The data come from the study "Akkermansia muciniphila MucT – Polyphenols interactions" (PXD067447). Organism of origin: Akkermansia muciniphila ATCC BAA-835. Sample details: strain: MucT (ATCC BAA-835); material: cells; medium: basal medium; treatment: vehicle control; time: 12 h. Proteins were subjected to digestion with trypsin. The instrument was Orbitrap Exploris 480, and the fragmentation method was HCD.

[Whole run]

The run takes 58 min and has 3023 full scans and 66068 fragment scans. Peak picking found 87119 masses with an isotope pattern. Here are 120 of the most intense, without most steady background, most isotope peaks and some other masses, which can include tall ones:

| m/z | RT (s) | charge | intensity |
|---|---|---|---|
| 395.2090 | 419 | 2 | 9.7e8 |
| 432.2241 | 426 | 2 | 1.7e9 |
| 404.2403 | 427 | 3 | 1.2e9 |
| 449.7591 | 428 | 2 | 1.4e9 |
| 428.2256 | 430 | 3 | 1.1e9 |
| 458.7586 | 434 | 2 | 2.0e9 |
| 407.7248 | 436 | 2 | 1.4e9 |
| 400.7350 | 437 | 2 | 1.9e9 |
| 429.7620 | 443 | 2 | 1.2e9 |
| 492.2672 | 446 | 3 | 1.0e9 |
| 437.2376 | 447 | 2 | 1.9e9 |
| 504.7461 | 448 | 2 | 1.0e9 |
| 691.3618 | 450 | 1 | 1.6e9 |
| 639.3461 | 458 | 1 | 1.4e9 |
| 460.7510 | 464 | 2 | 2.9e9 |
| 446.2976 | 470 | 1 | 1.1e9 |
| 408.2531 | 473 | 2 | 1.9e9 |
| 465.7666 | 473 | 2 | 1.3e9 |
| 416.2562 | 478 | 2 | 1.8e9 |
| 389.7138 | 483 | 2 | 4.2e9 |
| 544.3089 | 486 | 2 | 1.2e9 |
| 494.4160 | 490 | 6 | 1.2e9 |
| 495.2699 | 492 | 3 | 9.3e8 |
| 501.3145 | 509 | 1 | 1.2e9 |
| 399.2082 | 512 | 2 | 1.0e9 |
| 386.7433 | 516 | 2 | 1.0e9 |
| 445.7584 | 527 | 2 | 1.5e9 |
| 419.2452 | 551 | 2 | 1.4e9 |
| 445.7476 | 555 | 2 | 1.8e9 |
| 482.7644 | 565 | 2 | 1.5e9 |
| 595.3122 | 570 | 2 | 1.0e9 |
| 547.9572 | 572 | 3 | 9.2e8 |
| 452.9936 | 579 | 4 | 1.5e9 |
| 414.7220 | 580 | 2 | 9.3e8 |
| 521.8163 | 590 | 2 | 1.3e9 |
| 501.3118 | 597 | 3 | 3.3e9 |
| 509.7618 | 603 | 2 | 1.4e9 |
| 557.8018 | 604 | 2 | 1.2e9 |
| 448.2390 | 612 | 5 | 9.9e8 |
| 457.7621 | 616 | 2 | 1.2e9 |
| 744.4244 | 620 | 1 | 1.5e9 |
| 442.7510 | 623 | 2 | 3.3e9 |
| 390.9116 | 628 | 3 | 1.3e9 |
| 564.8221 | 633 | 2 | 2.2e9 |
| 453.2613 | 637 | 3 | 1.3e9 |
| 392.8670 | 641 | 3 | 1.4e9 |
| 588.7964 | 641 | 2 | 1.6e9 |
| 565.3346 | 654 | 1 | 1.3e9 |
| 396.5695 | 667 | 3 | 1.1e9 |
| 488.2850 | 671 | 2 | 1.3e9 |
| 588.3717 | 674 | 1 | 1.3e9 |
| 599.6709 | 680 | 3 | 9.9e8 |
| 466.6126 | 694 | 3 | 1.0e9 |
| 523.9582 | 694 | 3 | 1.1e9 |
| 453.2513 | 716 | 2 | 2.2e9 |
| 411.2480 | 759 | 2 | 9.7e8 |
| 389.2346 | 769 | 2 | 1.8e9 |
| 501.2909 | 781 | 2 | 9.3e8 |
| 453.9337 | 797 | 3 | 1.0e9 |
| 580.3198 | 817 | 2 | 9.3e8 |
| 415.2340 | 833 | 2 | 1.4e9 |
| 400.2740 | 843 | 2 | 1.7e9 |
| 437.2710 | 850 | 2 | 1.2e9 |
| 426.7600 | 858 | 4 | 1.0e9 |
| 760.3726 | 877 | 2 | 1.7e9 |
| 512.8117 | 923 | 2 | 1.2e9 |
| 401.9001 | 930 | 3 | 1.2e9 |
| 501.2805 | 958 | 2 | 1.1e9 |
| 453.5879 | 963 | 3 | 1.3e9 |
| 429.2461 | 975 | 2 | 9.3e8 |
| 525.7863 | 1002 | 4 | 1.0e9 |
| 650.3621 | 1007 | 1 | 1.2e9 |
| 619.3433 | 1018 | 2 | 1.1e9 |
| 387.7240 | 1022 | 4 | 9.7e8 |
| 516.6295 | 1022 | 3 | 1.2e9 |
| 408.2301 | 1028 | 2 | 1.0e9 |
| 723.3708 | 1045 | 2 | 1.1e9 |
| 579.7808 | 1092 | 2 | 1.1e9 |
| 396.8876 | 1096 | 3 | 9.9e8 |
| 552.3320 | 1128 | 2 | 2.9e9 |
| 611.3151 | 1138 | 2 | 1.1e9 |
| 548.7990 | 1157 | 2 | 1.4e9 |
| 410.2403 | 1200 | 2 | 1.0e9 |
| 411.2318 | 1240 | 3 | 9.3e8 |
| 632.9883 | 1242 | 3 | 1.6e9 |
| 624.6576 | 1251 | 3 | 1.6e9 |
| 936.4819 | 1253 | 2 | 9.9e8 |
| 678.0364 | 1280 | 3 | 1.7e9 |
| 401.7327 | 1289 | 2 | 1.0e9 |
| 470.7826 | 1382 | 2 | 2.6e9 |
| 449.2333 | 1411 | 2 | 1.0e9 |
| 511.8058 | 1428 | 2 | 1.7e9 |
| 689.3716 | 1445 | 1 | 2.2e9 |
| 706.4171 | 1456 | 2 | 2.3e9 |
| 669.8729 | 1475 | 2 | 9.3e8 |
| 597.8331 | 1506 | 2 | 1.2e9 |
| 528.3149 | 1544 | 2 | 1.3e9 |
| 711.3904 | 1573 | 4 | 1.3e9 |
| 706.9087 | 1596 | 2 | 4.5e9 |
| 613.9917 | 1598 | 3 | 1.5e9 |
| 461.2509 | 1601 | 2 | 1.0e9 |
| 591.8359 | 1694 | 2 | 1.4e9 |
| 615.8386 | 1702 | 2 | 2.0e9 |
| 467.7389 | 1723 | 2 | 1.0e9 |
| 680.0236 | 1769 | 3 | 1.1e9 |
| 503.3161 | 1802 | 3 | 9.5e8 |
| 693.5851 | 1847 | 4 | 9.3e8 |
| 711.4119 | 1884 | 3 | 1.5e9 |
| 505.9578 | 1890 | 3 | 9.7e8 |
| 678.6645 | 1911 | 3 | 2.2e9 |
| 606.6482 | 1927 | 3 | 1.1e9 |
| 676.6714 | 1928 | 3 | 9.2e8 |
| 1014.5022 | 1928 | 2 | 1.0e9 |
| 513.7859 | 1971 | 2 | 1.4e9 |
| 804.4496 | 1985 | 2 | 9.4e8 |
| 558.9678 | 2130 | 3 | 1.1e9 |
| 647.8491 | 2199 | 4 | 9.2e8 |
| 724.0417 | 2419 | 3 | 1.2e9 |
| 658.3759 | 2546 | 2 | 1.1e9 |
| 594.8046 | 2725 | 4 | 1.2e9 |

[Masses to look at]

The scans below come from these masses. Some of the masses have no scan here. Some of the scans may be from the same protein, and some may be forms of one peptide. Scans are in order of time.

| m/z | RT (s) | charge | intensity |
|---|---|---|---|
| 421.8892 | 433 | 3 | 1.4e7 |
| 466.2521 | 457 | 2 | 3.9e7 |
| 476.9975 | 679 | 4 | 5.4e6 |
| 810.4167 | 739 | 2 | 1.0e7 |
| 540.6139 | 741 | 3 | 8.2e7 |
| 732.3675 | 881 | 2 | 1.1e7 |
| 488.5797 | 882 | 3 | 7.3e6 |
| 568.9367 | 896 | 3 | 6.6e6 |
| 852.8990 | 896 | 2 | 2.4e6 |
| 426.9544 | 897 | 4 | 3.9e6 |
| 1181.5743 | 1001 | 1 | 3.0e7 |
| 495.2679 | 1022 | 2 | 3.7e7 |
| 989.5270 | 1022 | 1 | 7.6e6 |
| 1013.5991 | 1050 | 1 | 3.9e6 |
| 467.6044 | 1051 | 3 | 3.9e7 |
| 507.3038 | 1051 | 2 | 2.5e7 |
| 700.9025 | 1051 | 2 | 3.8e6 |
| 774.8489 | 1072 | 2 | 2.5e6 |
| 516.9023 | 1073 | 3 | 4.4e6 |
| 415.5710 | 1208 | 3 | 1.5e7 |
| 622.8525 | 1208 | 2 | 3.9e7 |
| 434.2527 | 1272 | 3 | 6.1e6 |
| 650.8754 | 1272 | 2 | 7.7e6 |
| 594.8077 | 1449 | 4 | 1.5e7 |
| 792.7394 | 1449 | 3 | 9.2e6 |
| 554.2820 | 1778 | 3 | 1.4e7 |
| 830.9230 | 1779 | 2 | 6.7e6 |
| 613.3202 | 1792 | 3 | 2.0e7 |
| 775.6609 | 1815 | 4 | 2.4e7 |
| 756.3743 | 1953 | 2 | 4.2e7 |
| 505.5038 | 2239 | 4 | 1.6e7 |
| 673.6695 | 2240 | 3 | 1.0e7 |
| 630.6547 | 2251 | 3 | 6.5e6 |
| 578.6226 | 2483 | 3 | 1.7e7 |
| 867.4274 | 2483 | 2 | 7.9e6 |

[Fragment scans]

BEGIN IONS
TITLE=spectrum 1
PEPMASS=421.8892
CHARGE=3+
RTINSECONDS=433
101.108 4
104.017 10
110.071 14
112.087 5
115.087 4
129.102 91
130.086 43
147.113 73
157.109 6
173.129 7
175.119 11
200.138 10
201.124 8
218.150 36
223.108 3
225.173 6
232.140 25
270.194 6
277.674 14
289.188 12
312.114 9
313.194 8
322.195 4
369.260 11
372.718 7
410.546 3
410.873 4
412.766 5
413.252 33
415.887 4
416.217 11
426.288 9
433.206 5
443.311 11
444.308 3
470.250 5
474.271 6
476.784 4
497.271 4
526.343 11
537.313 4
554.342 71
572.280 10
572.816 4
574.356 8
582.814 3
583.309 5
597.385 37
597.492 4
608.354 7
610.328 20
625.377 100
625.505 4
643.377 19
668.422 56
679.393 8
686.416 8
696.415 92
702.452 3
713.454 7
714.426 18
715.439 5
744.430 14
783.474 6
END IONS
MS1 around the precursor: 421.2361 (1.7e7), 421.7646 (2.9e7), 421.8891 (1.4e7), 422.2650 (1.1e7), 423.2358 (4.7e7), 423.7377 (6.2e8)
Annotation: imm K 101.108, imm H 110.071, y1-H2O+ 129.102, y1-NH3+ 130.086, y1+ 147.113, y2-H2O+ 200.138, y2-NH3+ 201.124, y2+ 218.150, b2+ 312.114, p-H2O+++ 415.887, p-NH3+++ 416.217, y5+ 574.356, y6+ 702.452
Candidate: C[+71.0371]HSYKDKIAK
Match probability: 0.60

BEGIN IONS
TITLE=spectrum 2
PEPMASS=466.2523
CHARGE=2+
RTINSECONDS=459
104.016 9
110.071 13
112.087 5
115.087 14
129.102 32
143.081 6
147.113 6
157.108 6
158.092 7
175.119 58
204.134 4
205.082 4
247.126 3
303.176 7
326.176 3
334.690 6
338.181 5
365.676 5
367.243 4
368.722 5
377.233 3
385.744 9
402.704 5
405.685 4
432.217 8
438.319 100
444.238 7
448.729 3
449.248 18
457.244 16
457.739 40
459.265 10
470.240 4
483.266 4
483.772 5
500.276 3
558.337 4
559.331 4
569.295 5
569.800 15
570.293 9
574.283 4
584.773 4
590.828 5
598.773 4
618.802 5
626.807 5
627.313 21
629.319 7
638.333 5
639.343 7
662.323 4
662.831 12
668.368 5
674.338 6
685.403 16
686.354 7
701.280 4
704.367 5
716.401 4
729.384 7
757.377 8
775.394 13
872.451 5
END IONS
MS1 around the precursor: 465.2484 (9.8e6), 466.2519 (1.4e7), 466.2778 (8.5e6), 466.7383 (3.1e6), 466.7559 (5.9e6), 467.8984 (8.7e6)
Annotation: imm R-NH3 112.087, y1-H2O+ 157.108, y1-NH3+ 158.092, y1+ 175.119, y3+ 303.176, y4+ 432.217, p-H2O++ 457.244, p-NH3++ 457.739, b4+ 500.276, b5+ 629.319, y6+ 674.338, b6+ 686.354, a7+ 729.384, b7+ 757.377, y7+ 775.394
Candidate: RTLEEGAR
Match probability: 0.99

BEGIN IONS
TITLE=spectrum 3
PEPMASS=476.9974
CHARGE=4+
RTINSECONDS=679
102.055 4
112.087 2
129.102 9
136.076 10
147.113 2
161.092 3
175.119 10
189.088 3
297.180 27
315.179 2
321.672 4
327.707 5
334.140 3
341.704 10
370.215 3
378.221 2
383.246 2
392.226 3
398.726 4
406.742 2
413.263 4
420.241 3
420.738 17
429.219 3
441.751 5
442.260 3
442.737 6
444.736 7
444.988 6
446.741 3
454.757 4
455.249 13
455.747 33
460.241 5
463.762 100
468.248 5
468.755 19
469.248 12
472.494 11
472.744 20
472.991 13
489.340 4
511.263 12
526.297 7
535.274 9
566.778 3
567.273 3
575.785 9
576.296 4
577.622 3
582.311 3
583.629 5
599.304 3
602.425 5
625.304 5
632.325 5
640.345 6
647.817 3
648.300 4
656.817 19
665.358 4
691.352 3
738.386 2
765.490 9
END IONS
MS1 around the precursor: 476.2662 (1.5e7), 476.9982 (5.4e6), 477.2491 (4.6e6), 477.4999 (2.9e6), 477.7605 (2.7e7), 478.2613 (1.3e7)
Annotation: a1+ 102.055, imm R-NH3 112.087, imm Y 136.076, y1+ 175.119, y4++ 297.180, b5++ 321.672, y3-NH3+ 413.263, b7++ 442.737, y14++++ 444.736, y14++++ M+1 444.988, b8-H2O++ 469.248, p-H2O++++ 472.494, p-NH3++++ 472.744, p-NH3++++ M+1 472.991, y8++ 511.263, b9++ 535.274, y9-H2O++ 566.778, y9-NH3++ 567.273, y9++ 575.785, b14+++ 577.622, b10++ 599.304, b5-NH3+ 625.304, y10++ 632.325, b11-H2O++ 647.817, b11-NH3++ 648.300, b11++ 656.817, y5-NH3+ 691.352, b6-NH3+ 738.386
Candidate: ERRAELEANQDYVRR
Match probability: 0.99

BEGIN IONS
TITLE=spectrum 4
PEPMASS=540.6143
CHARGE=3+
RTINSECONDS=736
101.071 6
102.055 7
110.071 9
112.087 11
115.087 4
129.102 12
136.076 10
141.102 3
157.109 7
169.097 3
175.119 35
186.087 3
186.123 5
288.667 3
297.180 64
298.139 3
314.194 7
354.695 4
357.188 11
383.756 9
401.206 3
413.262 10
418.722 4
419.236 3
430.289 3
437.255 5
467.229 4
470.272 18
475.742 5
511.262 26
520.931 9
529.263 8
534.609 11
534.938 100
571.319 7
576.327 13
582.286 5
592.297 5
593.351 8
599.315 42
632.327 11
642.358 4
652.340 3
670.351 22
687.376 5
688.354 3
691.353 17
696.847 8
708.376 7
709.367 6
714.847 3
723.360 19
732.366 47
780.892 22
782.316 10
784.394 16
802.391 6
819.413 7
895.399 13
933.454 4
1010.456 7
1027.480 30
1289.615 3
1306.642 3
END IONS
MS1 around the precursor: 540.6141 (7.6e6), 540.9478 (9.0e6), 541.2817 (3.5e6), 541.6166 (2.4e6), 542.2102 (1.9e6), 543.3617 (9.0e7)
Relative to scan 3, this peptide measures about 285.14 Da lighter. Recurring here: that scan's y1+, y4++, y8++ and y10++.
Annotation: imm Q 101.071, imm E 102.055, imm R-NH3 112.087, imm Y 136.076, y1-H2O+ 157.109, y1+ 175.119, int(AN) 186.087, y4-NH3++ 288.667, y4++ 297.180, y2-NH3+ 314.194, y5++ 354.695, b3+ 357.188, y3-NH3+ 413.262, y6++ 418.722, y3+ 430.289, y7-NH3++ 467.229, b4+ 470.272, y7++ 475.742, y8++ 511.262, p-H2O+++ 534.609, p-NH3+++ 534.938, a5+ 571.319, y4-NH3+ 576.327, b5-NH3+ 582.286, y4+ 593.351, b5+ 599.315, y10++ 632.327, a6+ 642.358, b6-H2O+ 652.340, b6+ 670.351, y5-NH3+ 691.353, y11++ 696.847, y5+ 708.376, b12-NH3++ 714.847, b12++ 723.360, y12++ 732.366, b7+ 784.394, y6-NH3+ 819.413, y7-NH3+ 933.454, b9-NH3+ 1010.456, b9+ 1027.480, b11+ 1289.615
Candidate: RAELEANQDYVRR
Match probability: 0.99

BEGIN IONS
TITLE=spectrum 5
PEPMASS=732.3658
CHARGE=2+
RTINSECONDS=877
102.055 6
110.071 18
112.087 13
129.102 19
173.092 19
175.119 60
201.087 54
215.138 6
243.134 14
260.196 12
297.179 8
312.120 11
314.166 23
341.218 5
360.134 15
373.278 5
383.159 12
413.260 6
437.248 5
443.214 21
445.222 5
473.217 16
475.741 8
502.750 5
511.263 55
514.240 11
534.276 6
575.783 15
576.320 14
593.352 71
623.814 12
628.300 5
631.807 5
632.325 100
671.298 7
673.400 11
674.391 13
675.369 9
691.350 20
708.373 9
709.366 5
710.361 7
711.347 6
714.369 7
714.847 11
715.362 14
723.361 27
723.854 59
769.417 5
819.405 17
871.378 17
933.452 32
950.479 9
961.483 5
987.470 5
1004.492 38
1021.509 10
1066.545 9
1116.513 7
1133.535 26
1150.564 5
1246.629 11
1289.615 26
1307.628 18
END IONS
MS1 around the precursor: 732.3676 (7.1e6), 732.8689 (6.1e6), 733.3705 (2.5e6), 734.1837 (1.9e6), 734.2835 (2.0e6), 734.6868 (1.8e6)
Compared with scan 4, this peptide measures about 156.10 Da lighter. Shared peaks include scan 4's y1+, y4+, y5+, y7++, y8++ and y10++. Moved by the same mass: scan 4's b3+ to 201.087 (b2+ here), b4+ to 314.166 (b3+ here), b5+ to 443.214 (b4+ here), b7+ to 628.300 (b6+ here), b9+ to 871.378 (b8+ here).
Annotation: imm E 102.055, imm R-NH3 112.087, a2+ 173.092, y1+ 175.119, b2+ 201.087, int(EL-CO) 215.138, int(EL) 243.134, b3+ 314.166, y3-NH3+ 413.260, b4+ 443.214, y7++ 475.741, y8-NH3++ 502.750, y8++ 511.263, y9++ 575.783, y4-NH3+ 576.320, y4+ 593.352, y10-NH3++ 623.814, b6+ 628.300, y10++ 632.325, y5-NH3+ 691.350, y5+ 708.373, p-H2O++ 723.361, p-NH3++ 723.854, y6-NH3+ 819.405, b8+ 871.378, y7-NH3+ 933.452, y7+ 950.479, y8-NH3+ 1004.492, y8+ 1021.509, y9-NH3+ 1133.535, y9+ 1150.564, y10-NH3+ 1246.629, b11+ 1289.615
Candidate: AELEANQDYVRR
Match probability: 0.99

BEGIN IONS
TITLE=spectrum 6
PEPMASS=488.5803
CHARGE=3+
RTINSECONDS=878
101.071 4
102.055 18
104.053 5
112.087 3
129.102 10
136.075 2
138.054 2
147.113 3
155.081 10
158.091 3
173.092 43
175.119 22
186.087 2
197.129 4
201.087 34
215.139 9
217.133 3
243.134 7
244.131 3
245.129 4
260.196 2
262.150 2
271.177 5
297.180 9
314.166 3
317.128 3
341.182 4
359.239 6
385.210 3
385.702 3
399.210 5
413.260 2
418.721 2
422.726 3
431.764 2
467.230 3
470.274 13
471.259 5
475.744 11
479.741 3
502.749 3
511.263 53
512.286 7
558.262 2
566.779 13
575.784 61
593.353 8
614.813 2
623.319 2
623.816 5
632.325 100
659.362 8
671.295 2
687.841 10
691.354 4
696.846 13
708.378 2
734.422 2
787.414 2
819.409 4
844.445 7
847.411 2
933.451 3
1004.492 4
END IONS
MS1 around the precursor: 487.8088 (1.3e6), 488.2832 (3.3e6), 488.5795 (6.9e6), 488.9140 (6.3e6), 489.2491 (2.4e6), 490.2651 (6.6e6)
The same neutral mass as scan 5, at another charge and at about the same time. Recurring here: that scan's b2+, y1+, y4+, y5+, y7++, y8++, y9++ and y10++.
Annotation: imm Q 101.071, imm E 102.055, imm R-NH3 112.087, imm Y 136.075, y1-NH3+ 158.091, a2+ 173.092, y1+ 175.119, int(AN) 186.087, b2+ 201.087, int(EL-CO) 215.139, int(EL) 243.134, y4++ 297.180, y3-NH3+ 413.260, y6++ 418.721, y7-NH3++ 467.230, y7++ 475.744, y8-NH3++ 502.749, y8++ 511.263, y9-H2O++ 566.779, y9++ 575.784, y4+ 593.353, y10-H2O++ 623.319, y10-NH3++ 623.816, y10++ 632.325, y11-H2O++ 687.841, y5-NH3+ 691.354, y11++ 696.846, y5+ 708.378, y6-NH3+ 819.409, y7-NH3+ 933.451, y8-NH3+ 1004.492
Candidate: AELEANQDYVRR
Match probability: 0.99

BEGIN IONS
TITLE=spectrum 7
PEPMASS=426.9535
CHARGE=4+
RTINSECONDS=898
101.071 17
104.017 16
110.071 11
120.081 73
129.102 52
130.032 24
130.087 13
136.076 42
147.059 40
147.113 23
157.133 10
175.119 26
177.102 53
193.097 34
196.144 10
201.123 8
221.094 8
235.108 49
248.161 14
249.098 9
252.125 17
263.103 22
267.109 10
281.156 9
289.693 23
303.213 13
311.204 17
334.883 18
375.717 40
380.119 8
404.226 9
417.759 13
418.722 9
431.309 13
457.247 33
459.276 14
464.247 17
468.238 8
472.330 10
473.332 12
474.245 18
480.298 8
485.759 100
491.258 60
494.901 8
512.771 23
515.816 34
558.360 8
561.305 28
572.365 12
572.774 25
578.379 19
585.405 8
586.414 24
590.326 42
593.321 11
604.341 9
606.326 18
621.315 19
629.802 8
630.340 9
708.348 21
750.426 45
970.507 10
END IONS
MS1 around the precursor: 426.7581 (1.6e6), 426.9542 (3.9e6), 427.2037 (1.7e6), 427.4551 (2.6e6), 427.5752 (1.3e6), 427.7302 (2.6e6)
Annotation: imm Q 101.071, imm F 120.081, imm Y 136.076, y1+ 175.119, a2+ 177.102, y4++ 289.693, y2+ 303.213, y6++ 375.717, y3+ 431.309, y7++ 457.247, y8++ 485.759, y4+ 578.379, y11++ 629.802, y6+ 750.426, y8+ 970.507
Candidate: GFQNGGC[+71.0371]GYGDFKKR
Match probability: 0.75

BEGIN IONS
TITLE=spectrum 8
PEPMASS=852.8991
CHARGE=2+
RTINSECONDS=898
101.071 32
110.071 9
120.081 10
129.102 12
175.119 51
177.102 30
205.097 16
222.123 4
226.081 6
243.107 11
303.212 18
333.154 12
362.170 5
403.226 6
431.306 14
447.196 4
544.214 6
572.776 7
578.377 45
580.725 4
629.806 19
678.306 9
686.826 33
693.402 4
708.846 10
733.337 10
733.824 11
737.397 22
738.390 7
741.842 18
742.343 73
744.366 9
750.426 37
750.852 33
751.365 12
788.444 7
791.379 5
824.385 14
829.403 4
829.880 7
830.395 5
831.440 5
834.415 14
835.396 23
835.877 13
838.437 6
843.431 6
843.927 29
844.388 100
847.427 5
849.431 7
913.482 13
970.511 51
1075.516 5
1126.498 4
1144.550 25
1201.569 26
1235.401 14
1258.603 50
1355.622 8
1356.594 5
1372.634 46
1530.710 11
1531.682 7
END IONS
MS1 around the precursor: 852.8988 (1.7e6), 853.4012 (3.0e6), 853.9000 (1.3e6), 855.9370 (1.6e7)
Annotation: imm Q 101.071, imm F 120.081, y1+ 175.119, a2+ 177.102, b2+ 205.097, int(QN) 243.107, y2+ 303.212, b3+ 333.154, y3+ 431.306, b4+ 447.196, b6-NH3+ 544.214, y9++ 572.776, y4+ 578.377, y11++ 629.806, y12-NH3++ 678.306, y12++ 686.826, y5+ 693.402, y13-H2O++ 741.842, y13-NH3++ 742.343, y6+ 750.426, y13++ 750.852, y14++ 824.385, p-NH3++ 844.388, y7+ 913.482, y8+ 970.511, y9+ 1144.550, y10+ 1201.569, y11+ 1258.603, y12-NH3+ 1355.622, y12+ 1372.634
Candidate: GFQNGGC[+71.0371]GYGDFKKR
Match probability: 0.90

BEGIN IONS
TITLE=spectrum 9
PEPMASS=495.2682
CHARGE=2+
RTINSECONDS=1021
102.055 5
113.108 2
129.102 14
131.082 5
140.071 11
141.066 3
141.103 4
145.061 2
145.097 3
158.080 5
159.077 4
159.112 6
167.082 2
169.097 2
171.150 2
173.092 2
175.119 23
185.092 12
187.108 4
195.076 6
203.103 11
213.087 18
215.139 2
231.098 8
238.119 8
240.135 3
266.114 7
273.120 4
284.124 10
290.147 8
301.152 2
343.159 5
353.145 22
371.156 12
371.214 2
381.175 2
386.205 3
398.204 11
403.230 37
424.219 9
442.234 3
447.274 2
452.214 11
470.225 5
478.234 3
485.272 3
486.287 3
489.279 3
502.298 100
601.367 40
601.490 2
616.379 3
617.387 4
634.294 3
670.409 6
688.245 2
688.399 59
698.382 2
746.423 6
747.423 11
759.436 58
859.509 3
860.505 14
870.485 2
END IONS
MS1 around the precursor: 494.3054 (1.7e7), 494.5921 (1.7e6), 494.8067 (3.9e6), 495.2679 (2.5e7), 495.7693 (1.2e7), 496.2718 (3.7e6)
Annotation: a1+ 102.055, int(AS-CO) 131.082, int(AS-H2O) 141.066, int(TA-CO) 145.097, int(AS) 159.077, int(SV-CO) 159.112, int(SV-H2O) 169.097, int(TA) 173.092, y1+ 175.119, int(SV) 187.108, a2+ 203.103, b2-H2O+ 213.087, b2+ 231.098, y2-NH3+ 273.120, b3-H2O+ 284.124, y2+ 290.147, b4-H2O+ 371.156, y7-H2O++ 371.214, y3-NH3+ 386.205, y3+ 403.230, b5-H2O+ 470.225, y4-NH3+ 485.272, y4+ 502.298, y5+ 601.367, y6+ 688.399, y7+ 759.436
Candidate: ETASVVLDR
Match probability: 0.99

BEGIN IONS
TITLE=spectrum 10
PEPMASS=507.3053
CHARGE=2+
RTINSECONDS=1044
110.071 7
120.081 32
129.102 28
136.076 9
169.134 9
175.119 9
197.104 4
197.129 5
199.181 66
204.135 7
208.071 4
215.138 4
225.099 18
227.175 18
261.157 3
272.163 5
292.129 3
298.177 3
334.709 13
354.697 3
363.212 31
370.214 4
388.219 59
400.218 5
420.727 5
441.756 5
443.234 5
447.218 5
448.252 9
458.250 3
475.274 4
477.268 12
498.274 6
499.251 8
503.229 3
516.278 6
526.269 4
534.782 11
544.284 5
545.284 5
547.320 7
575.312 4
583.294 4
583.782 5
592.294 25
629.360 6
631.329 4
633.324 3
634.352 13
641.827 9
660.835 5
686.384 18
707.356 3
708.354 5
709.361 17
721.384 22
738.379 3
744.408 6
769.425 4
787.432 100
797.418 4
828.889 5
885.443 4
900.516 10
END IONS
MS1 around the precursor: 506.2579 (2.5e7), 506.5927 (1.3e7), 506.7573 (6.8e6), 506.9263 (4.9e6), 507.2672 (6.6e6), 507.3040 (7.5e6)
Annotation: y1-H2O+ 129.102, int(IT-H2O) 197.129, a2+ 199.181, y2+ 204.135, int(IT) 215.138, b2+ 227.175, int(ITG) 272.163, y4+ 388.219, int(TGLQ) 400.218, y9-H2O++ 441.756, y5-NH3+ 499.251, y5+ 516.278, y6+ 629.360, y7+ 686.384, y8-H2O+ 769.425, y8+ 787.432, y9+ 900.516
Candidate: IITGLQPSGK
Match probability: 0.99

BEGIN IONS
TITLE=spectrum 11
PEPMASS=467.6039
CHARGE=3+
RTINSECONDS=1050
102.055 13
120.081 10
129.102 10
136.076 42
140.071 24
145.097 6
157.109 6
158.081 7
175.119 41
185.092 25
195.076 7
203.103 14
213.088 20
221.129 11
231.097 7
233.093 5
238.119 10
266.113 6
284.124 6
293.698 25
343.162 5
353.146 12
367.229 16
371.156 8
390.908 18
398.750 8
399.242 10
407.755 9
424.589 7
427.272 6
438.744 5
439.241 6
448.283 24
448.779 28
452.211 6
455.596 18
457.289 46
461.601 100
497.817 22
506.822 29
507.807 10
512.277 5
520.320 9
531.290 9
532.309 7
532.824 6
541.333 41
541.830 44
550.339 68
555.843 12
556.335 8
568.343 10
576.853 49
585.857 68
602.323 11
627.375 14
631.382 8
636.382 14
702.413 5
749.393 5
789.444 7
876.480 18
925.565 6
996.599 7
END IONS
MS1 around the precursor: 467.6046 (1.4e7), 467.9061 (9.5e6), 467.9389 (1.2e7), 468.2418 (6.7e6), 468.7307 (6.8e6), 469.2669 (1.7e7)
Annotation: a1+ 102.055, y1-H2O+ 157.109, y1+ 175.119, a2+ 203.103, b2-H2O+ 213.088, b2+ 231.097, b3-H2O+ 284.124, y4++ 293.698, y9+++ 367.229, b4-H2O+ 371.156, y10+++ 390.908, y6-H2O++ 398.750, y6-NH3++ 399.242, y6++ 407.755, y11+++ 424.589, y7-H2O++ 448.283, y7-NH3++ 448.779, y7++ 457.289, p-H2O+++ 461.601, y8-H2O++ 497.817, y8++ 506.822, y9-H2O++ 541.333, y9-NH3++ 541.830, y9++ 550.339, y10-H2O++ 576.853, y10++ 585.857, y11-H2O++ 627.375, y11++ 636.382
Candidate: ETASVVLDRVRR
Match probability: 0.99

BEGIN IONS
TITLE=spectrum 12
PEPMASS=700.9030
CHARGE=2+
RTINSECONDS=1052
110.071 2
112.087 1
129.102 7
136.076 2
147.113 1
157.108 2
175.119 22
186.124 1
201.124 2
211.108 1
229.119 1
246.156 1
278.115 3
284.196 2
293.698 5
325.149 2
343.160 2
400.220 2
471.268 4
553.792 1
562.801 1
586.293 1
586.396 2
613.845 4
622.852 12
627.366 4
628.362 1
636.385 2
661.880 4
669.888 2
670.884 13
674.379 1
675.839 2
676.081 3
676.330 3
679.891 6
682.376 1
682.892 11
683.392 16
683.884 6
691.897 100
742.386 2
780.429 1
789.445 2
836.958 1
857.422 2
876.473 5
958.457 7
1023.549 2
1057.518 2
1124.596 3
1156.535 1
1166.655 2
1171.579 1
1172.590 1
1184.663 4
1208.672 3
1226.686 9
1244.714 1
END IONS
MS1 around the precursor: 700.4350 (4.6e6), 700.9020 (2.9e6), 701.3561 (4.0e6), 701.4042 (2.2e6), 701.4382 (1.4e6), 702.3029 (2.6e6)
Annotation: imm R-NH3 112.087, y1-H2O+ 157.108, y1+ 175.119, int(LD-CO) 201.124, int(LD) 229.119, y4+ 586.396, b11++ 613.845, y11-H2O++ 627.366, y11++ 636.385, b7-H2O+ 682.376, p-H2O++ 691.897, b11-H2O+ 1208.672, b11+ 1226.686
Candidate: ETASVVLDRVRR
Match probability: 0.80

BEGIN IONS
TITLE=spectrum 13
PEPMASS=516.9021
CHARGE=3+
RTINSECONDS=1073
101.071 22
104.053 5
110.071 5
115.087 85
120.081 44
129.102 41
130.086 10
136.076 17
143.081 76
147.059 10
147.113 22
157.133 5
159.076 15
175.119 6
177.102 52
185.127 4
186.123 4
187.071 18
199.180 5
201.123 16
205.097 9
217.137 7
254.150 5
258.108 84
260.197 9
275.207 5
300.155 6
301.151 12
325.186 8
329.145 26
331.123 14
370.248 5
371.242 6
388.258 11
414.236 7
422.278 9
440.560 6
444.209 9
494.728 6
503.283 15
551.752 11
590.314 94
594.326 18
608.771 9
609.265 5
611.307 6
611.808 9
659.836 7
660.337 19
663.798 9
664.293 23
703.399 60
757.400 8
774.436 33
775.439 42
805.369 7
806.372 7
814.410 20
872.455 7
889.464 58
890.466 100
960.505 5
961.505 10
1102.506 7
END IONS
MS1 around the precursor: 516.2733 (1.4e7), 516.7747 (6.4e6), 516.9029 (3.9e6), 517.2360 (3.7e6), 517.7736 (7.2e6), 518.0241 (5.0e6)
Against scan 8, this peptide measures about 156.10 Da lighter. The peaks in common include scan 8's b2+. Shifted by that mass: that scan's y2+ to 147.113 (y1+ here), y3+ to 275.207 (y2+ here), y4+ to 422.278 (y3+ here), y6+ to 594.326 (y5+ here), y7+ to 757.400 (y6+ here).
Annotation: imm Q 101.071, imm F 120.081, y1-H2O+ 129.102, y1-NH3+ 130.086, imm Y 136.076, y1+ 147.113, a2+ 177.102, b2+ 205.097, y2+ 275.207, y3+ 422.278, y8++ 494.728, y10++ 551.752, y5+ 594.326, y11++ 608.771, y12-H2O++ 663.798, y12-NH3++ 664.293, y6+ 757.400, y7+ 814.410, y10+ 1102.506
Candidate: GFQNGGC[+71.0371]GYGDFKK
Match probability: 0.90

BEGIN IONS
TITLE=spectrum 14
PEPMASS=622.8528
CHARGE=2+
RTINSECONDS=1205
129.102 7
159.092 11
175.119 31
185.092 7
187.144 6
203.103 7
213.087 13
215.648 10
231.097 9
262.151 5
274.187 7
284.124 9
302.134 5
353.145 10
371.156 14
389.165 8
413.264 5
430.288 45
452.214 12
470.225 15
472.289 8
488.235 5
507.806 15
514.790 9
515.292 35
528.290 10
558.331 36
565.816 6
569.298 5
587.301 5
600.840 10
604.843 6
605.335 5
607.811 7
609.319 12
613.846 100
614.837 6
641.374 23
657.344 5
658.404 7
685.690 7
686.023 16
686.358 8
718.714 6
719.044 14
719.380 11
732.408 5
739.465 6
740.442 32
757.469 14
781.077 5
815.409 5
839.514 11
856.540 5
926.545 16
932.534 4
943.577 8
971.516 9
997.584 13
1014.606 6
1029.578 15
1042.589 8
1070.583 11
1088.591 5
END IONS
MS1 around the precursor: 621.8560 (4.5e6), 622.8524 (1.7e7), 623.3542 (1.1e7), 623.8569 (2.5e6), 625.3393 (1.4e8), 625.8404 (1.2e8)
Compared with scan 11, the neutral mass is about 156.10 Da lighter. Shared peaks include that scan's b2+ and y1+. Shifted by that mass, divided by the ion's charge: that scan's y9++ to 472.289 (y8++ here), y10++ to 507.806 (y9++ here), y11++ to 558.331 (y10++ here).
Annotation: y1+ 175.119, a2+ 203.103, b2-H2O+ 213.087, b2+ 231.097, y2+ 274.187, b3-H2O+ 284.124, b3+ 302.134, b4-H2O+ 371.156, b4+ 389.165, y3-NH3+ 413.264, y3+ 430.288, b5-H2O+ 470.225, y8++ 472.289, b5+ 488.235, y9++ 507.806, y4-NH3+ 528.290, y10++ 558.331, b6-H2O+ 569.298, b6+ 587.301, p-H2O++ 613.846, y5-NH3+ 641.374, y5+ 658.404, y6-H2O+ 739.465, y6-NH3+ 740.442, y6+ 757.469, b8+ 815.409, y7-NH3+ 839.514, y7+ 856.540, y8-NH3+ 926.545, y8+ 943.577, b9+ 971.516, y9-NH3+ 997.584, y9+ 1014.606, a10+ 1042.589, b10+ 1070.583
Candidate: ETASVVLDRVR
Match probability: 0.99

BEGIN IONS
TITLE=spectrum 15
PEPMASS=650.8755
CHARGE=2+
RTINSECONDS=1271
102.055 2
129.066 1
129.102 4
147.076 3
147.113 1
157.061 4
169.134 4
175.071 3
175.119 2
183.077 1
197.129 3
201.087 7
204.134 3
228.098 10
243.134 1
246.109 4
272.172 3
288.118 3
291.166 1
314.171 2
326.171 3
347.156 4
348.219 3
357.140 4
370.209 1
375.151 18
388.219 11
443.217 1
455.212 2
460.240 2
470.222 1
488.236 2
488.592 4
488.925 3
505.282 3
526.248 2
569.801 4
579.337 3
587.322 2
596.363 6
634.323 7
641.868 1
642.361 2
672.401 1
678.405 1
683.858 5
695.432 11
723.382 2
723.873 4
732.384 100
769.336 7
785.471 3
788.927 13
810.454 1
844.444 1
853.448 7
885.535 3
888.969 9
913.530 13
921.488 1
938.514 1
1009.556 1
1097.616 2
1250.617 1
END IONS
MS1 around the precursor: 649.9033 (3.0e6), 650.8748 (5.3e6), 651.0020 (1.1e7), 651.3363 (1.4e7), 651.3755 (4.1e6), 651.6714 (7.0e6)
Annotation: y1-H2O+ 129.102, y1+ 147.113, y2+ 204.134, y3+ 291.166, y4-H2O+ 370.209, y4+ 388.219, p-H2O++ 641.868, p-NH3++ 642.361, b7+ 785.471, a8+ 885.535, b8+ 913.530, b10+ 1097.616
Candidate: MRIITGLQPSGK
Match probability: 0.90
Likely interfering peptide: SSAEIPVEEAQDVPARPR/3 at m/z 651.00, with b2+ 175.071, y1+ 175.119, b3+ 246.109, y2+ 272.172, b4+ 375.151, b5+ 488.236, y5+ 596.363, y6+ 695.432, y7+ 810.454, y8+ 938.514, y9+ 1009.556

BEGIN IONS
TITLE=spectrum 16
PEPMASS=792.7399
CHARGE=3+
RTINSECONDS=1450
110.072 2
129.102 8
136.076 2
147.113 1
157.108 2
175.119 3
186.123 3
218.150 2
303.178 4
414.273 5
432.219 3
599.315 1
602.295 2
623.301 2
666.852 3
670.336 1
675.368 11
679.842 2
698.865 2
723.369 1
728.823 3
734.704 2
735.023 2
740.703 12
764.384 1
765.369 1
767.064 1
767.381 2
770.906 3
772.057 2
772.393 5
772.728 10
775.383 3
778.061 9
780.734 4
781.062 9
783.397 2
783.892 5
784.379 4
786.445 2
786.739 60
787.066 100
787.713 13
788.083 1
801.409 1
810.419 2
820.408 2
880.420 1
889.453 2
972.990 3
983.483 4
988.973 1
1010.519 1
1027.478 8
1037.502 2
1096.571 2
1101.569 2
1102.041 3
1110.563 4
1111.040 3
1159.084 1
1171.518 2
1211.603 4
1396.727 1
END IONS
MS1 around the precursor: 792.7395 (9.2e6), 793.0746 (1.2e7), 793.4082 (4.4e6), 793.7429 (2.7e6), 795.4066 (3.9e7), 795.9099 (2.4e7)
Compared with scan 4, this peptide measures about 756.38 Da heavier. Shared peaks include scan 4's b5+, b7+, b9+, b12++ and y1+. Shifted by that mass, divided by the ion's charge: that scan's y4++ to 675.368 (y11++ here), y8++ to 889.453 (y15++ here), y10++ to 1010.519 (y17++ here), y12++ to 1110.563 (y19++ here).
Annotation: imm Y 136.076, y1-H2O+ 157.108, y1+ 175.119, y3+ 303.178, y4+ 432.219, b5+ 599.315, y11-NH3++ 666.852, y11++ 675.368, b12++ 723.369, y19+++ 740.703, b7-NH3+ 767.381, y7+ 775.383, b7+ 784.379, p-H2O+++ 786.739, p-NH3+++ 787.066, b13++ 801.409, y15++ 889.453, b16++ 972.990, y17++ 1010.519, b9+ 1027.478, b17++ 1037.502, b19++ 1101.569, y19-NH3++ 1102.041, y19++ 1110.563
Candidate: RAELEANQDYVRRTLEEGAR
Match probability: 0.99

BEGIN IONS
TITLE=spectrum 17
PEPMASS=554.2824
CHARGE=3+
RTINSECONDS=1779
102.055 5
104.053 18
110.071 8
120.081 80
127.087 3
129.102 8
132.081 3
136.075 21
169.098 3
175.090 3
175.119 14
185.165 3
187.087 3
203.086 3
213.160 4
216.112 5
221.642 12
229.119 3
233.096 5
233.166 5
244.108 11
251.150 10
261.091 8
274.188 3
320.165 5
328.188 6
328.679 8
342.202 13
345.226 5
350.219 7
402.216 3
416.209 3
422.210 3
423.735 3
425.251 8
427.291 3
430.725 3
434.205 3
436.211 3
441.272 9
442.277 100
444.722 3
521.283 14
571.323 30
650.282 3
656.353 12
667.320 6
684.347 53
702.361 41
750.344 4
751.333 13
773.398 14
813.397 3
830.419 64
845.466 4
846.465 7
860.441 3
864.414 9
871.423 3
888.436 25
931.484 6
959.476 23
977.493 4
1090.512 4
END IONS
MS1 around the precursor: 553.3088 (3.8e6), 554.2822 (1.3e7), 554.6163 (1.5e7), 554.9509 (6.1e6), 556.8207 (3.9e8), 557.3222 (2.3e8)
Annotation: imm E 102.055, imm M 104.053, imm H 110.071, imm F 120.081, imm Y 136.075, int(PA) 169.098, int(AM-CO) 175.090, y1+ 175.119, int(AM) 203.086, y4++ 221.642, int(ME-CO) 233.096, b2+ 251.150, int(ME) 261.091, y2+ 274.188, y3+ 345.226, b3+ 350.219, b7++ 416.209, y4-NH3+ 425.251, int(VGNY) 434.205, b8-NH3++ 436.211, y4+ 442.277, b8++ 444.722, b5+ 521.283, y5+ 571.323, a6+ 656.353, b6-NH3+ 667.320, b6+ 684.347, y6+ 702.361, y7+ 773.398, b7-H2O+ 813.397, y8+ 830.419, a8+ 860.441, b8+ 888.436, a9+ 931.484, b9+ 959.476, y9+ 977.493, b10+ 1090.512
Candidate: LHVGNYFGAMEPAVR
Match probability: 0.99

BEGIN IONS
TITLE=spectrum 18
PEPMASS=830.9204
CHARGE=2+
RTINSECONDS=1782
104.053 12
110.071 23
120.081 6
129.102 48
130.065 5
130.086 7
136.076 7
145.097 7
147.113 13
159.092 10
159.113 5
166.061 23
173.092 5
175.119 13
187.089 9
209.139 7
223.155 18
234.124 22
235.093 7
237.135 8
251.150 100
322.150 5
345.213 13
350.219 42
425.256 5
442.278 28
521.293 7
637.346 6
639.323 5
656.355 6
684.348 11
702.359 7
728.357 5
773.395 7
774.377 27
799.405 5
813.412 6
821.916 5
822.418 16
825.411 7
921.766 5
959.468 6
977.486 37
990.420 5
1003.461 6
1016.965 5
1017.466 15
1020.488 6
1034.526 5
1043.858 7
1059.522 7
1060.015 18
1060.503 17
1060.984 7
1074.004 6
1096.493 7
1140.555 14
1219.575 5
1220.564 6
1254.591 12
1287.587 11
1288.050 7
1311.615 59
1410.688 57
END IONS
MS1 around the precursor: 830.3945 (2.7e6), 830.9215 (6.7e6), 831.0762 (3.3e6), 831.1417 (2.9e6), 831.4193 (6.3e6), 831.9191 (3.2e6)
Same neutral mass as scan 17, in a different charge state and at about the same time. The peaks in common include that scan's b3+, b6+, b9+, y1+, y4+, y6+, y7+ and y9+.
Annotation: imm M 104.053, imm H 110.071, imm F 120.081, imm Y 136.076, y1+ 175.119, int(HV-CO) 209.139, a2+ 223.155, int(HV) 237.135, b2+ 251.150, b3+ 350.219, y4-NH3+ 425.256, y4+ 442.278, a6+ 656.355, b6+ 684.348, y6+ 702.359, y7+ 773.395, y14++ 774.377, b7-H2O+ 813.412, p-H2O++ 821.916, b9+ 959.468, y9+ 977.486, y10+ 1140.555, y11+ 1254.591, y12+ 1311.615, y13+ 1410.688
Candidate: LHVGNYFGAMEPAVR
Match probability: 0.99

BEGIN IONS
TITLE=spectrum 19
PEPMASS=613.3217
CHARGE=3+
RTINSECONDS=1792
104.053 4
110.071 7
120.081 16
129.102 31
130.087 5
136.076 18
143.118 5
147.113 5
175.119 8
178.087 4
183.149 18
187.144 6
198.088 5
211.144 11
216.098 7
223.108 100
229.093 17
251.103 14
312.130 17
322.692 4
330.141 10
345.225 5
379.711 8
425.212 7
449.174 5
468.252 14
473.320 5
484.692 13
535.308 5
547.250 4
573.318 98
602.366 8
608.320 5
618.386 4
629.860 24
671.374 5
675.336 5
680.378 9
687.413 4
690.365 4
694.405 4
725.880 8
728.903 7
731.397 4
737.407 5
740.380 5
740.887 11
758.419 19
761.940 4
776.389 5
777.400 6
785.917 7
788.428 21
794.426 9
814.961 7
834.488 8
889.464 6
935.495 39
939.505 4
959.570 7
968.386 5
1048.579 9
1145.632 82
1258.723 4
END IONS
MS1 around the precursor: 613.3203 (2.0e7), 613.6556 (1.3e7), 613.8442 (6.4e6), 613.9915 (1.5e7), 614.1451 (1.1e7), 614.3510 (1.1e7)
Annotation: imm F 120.081, imm Y 136.076, y1+ 175.119, int(LP-CO) 183.149, int(NT-H2O) 198.088, int(LP) 211.144, int(NT) 216.098, a2+ 223.108, int(NN) 229.093, b2+ 251.103, int(NNT-H2O) 312.130, int(NNT) 330.141, y3+ 345.225, y8++ 468.252, y4+ 473.320, y10++ 573.318, y5+ 602.366, y11++ 629.860, y12-H2O++ 671.374, y12++ 680.378, y13++ 737.407, y14-NH3++ 785.917, y7+ 788.428, y14++ 794.426, y8+ 935.495, y9+ 1048.579, y10+ 1145.632, y11+ 1258.723
Candidate: SYNNTLPIFGEEKAVR
Match probability: 0.99

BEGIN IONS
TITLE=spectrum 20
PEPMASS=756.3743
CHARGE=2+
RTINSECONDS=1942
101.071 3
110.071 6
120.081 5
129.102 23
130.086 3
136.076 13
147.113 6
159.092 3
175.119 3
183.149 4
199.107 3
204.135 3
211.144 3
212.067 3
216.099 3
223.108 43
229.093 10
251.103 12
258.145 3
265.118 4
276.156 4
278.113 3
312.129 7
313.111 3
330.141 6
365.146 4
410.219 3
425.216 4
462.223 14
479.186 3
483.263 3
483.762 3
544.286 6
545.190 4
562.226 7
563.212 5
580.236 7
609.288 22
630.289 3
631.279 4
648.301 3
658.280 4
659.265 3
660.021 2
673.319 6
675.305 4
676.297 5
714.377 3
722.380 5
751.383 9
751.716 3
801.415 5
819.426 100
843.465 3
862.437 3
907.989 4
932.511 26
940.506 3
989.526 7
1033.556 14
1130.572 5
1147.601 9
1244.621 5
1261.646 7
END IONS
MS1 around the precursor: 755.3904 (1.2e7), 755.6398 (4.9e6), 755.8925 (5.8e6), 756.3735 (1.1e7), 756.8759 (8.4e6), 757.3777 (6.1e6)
Against scan 19, this peptide measures about 326.21 Da lighter. The peaks in common include that scan's b2+. Shifted by that mass: scan 19's y4+ to 147.113 (y1+ here), y5+ to 276.156 (y2+ here), y7+ to 462.223 (y4+ here), y8+ to 609.288 (y5+ here), y9+ to 722.380 (y6+ here).
Annotation: imm F 120.081, y1-H2O+ 129.102, y1-NH3+ 130.086, imm Y 136.076, y1+ 147.113, int(LP-CO) 183.149, int(LP) 211.144, int(NT) 216.099, a2+ 223.108, int(NN) 229.093, b2+ 251.103, y2-H2O+ 258.145, y2+ 276.156, int(YN) 278.113, int(NNT-H2O) 312.129, int(NNT) 330.141, b3+ 365.146, y7++ 410.219, y4+ 462.223, b4+ 479.186, b5-H2O+ 562.226, b5-NH3+ 563.212, b5+ 580.236, y5+ 609.288, int(PIFGEE) 673.319, b6-H2O+ 675.305, b6-NH3+ 676.297, y6+ 722.380, y7-H2O+ 801.415, y7+ 819.426, y8+ 932.511, y9+ 1033.556, y10-NH3+ 1130.572, y10+ 1147.601, y11-NH3+ 1244.621, y11+ 1261.646
Candidate: SYNNTLPIFGEEK
Match probability: 0.99

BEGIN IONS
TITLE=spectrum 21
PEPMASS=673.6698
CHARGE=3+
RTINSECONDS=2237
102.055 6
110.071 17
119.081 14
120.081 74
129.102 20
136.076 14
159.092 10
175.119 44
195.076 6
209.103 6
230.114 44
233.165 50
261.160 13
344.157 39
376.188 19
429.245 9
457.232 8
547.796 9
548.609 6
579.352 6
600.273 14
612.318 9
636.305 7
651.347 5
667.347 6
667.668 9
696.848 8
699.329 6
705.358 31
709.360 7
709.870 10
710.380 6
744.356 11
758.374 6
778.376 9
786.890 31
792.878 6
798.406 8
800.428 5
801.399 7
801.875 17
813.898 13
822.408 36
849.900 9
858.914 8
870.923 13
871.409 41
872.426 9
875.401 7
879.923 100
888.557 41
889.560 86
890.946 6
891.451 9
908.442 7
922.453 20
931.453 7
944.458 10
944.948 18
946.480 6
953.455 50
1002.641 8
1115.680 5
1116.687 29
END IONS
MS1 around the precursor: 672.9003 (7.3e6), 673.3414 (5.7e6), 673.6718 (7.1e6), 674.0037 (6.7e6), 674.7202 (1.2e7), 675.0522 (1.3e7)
Annotation: imm E 102.055, imm F 120.081, imm Y 136.076, imm W 159.092, y1+ 175.119, a2+ 233.165, b2+ 261.160, b3+ 376.188, y8++ 547.796, y12+++ 548.609, y9++ 612.318, p-H2O+++ 667.668, y10-NH3++ 696.848, y10++ 705.358, y11-NH3++ 778.376, y11++ 786.890, y12-NH3++ 813.898, y12++ 822.408, b13-NH3++ 849.900, y13-H2O++ 870.923, y13-NH3++ 871.409, y13++ 879.923, y14-H2O++ 944.458, y14-NH3++ 944.948, y14++ 953.455
Candidate: LFDAYWEYFRPARER
Match probability: 0.99
Likely interfering peptide: TQNIPVIFLTAK/2 at m/z 672.90, with b2+ 230.114, b3+ 344.157, y5+ 579.352, y8+ 888.557, y10+ 1115.680

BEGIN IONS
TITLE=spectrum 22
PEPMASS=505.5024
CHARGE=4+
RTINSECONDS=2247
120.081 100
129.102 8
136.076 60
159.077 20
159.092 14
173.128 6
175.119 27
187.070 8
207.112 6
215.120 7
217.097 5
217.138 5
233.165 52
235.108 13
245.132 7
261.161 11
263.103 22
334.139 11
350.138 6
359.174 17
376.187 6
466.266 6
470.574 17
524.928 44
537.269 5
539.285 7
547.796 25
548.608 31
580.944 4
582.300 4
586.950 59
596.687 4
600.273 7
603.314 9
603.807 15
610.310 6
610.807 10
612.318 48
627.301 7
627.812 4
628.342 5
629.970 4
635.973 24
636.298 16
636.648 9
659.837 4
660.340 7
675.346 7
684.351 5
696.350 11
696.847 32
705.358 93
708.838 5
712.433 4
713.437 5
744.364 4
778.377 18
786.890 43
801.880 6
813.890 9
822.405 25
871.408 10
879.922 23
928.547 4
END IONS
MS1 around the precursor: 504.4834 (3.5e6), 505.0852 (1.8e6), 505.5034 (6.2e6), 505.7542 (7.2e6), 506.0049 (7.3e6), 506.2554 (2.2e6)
Same neutral mass as scan 21, at another charge and at about the same time. Recurring here: that scan's y1+, y8++, y9++, y10++, y11++, y12++, y12+++ and y13++.
Annotation: imm F 120.081, imm Y 136.076, int(DA-CO) 159.077, imm W 159.092, y1+ 175.119, int(DA) 187.070, int(AY-CO) 207.112, a2+ 233.165, int(AY) 235.108, b2+ 261.161, int(FD) 263.103, int(FDA) 334.139, b3+ 376.187, y7++ 466.266, y10+++ 470.574, y11+++ 524.928, y8-NH3++ 539.285, y8++ 547.796, y12+++ 548.608, y13+++ 586.950, y9-H2O++ 603.314, y9-NH3++ 603.807, y9++ 612.318, y14+++ 635.973, y10-H2O++ 696.350, y10-NH3++ 696.847, y10++ 705.358, y11-NH3++ 778.377, y11++ 786.890, y12-NH3++ 813.890, y12++ 822.405, y13-NH3++ 871.408, y13++ 879.922
Candidate: LFDAYWEYFRPARER
Match probability: 0.99

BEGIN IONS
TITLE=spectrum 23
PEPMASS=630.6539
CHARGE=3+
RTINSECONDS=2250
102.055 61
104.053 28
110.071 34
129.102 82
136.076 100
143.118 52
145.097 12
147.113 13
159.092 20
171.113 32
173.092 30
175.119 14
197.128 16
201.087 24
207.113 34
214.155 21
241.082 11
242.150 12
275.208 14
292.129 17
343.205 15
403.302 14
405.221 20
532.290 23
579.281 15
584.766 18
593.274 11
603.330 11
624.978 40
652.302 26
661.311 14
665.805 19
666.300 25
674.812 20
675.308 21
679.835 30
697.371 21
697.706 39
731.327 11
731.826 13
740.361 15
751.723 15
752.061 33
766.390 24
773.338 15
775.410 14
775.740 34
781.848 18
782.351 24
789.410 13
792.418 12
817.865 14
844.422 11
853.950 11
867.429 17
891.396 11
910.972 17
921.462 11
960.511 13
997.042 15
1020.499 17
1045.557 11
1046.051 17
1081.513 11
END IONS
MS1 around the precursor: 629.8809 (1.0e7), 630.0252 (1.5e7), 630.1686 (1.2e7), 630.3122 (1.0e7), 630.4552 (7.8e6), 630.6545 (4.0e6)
Annotation: imm E 102.055, imm Y 136.076, imm W 159.092, y1+ 175.119, y3+ 343.205, y6++ 405.221, b4+ 532.290, b5+ 603.330, p-NH3+++ 624.978, y10++ 679.835, b6+ 766.390, y6-NH3+ 792.418, y13++ 867.429, y7-NH3+ 921.462, b8+ 1081.513
Candidate: RLFDAYWEYFRPAR
Match probability: 0.99

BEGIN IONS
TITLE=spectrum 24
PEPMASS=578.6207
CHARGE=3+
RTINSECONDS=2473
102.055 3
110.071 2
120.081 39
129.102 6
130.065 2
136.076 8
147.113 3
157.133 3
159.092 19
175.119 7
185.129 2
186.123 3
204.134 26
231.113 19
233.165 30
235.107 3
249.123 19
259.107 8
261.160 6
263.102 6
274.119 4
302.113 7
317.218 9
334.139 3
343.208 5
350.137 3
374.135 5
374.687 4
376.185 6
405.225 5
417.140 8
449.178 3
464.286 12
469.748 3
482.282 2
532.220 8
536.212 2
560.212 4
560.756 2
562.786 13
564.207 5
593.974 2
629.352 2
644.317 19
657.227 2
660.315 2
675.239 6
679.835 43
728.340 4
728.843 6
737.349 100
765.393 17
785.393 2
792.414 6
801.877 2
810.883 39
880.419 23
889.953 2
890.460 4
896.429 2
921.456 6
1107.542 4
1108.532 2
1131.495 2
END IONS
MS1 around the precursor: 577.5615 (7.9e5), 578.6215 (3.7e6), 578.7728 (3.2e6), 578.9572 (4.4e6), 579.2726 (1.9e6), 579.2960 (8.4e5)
Against scan 23, the neutral mass is about 156.10 Da lighter. Shared peaks include that scan's y1+, y3+, y6++ and y10++. Moved by the same mass: scan 23's b4+ to 376.185 (b3+ here).
Annotation: imm E 102.055, imm F 120.081, imm Y 136.076, imm W 159.092, y1+ 175.119, a2+ 233.165, int(AY) 235.107, b2+ 261.160, int(FD) 263.102, int(FDA) 334.139, y3+ 343.208, int(DAY) 350.137, b3+ 376.185, y6++ 405.225, y7++ 469.748, y4-NH3+ 482.282, int(DAYW) 536.212, y8++ 562.786, y5-NH3+ 629.352, y9++ 644.317, y10++ 679.835, y11-H2O++ 728.340, y11-NH3++ 728.843, y11++ 737.349, y6-NH3+ 792.414, y12-H2O++ 801.877, y12++ 810.883, y7-NH3+ 921.456, y8-NH3+ 1107.542
Candidate: LFDAYWEYFRPAR
Match probability: 0.99
Likely interfering peptide: EFDWDFIGK/2 at m/z 578.77, with y1+ 147.113, y2+ 204.134, y3+ 317.218, y4+ 464.286, y6+ 765.393, y7+ 880.419

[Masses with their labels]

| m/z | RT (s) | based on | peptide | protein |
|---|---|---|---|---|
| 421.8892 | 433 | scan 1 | C[+71.0371]HSYKDKIAK (uncertain) | trpS, if the peptide is right |
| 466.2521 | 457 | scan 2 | RTLEEGAR | trpS |
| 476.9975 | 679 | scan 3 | ERRAELEANQDYVRR | trpS |
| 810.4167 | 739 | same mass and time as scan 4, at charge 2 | RAELEANQDYVRR | trpS |
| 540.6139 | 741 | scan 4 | RAELEANQDYVRR | trpS |
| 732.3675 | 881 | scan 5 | AELEANQDYVRR | trpS |
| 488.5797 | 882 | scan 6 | AELEANQDYVRR | trpS |
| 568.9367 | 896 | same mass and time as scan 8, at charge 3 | GFQNGGC[+71.0371]GYGDFKKR | trpS |
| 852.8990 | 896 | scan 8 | GFQNGGC[+71.0371]GYGDFKKR | trpS |
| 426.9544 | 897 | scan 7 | GFQNGGC[+71.0371]GYGDFKKR (uncertain) | trpS, if the peptide is right |
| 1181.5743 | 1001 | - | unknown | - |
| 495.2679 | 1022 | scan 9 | ETASVVLDR | trpS |
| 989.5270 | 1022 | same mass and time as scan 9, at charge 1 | ETASVVLDR | trpS |
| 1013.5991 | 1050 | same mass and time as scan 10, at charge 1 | IITGLQPSGK | trpS |
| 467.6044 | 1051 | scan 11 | ETASVVLDRVRR | trpS |
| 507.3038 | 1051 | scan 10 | IITGLQPSGK | trpS |
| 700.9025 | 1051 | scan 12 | ETASVVLDRVRR (uncertain) | trpS, if the peptide is right |
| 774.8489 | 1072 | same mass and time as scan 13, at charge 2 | GFQNGGC[+71.0371]GYGDFKK | trpS |
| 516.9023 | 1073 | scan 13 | GFQNGGC[+71.0371]GYGDFKK | trpS |
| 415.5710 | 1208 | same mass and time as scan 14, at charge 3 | ETASVVLDRVR | trpS |
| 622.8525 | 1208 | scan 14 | ETASVVLDRVR | trpS |
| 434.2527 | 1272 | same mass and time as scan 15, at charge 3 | MRIITGLQPSGK | trpS |
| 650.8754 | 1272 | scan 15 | MRIITGLQPSGK | trpS |
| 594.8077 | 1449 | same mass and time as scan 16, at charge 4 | RAELEANQDYVRRTLEEGAR | trpS |
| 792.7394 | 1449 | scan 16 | RAELEANQDYVRRTLEEGAR | trpS |
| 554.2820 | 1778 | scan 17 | LHVGNYFGAMEPAVR | trpS |
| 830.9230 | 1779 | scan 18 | LHVGNYFGAMEPAVR | trpS |
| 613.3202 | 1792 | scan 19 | SYNNTLPIFGEEKAVR | trpS |
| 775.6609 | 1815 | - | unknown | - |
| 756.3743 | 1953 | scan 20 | SYNNTLPIFGEEK | trpS |
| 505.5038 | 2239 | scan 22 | LFDAYWEYFRPARER | trpS |
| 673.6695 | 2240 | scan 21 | LFDAYWEYFRPARER | trpS |
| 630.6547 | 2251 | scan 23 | RLFDAYWEYFRPAR | trpS |
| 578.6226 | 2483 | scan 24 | LFDAYWEYFRPAR | trpS |
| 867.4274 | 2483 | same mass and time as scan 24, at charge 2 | LFDAYWEYFRPAR | trpS |

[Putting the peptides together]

- Scans 2, 3, 4, 5, 6, 8, 9, 10, 11, 13, 14, 15, 16, 17, 18, 19, 20, 21, 22, 23 and 24: 18 peptides of Tryptophan--tRNA ligase (trpS, B2ULC6). These scans cover residues 1-27, 194-209, 252-301 and 305-316 of its 321 residues. Scans 1, 7 and 12 may belong here too.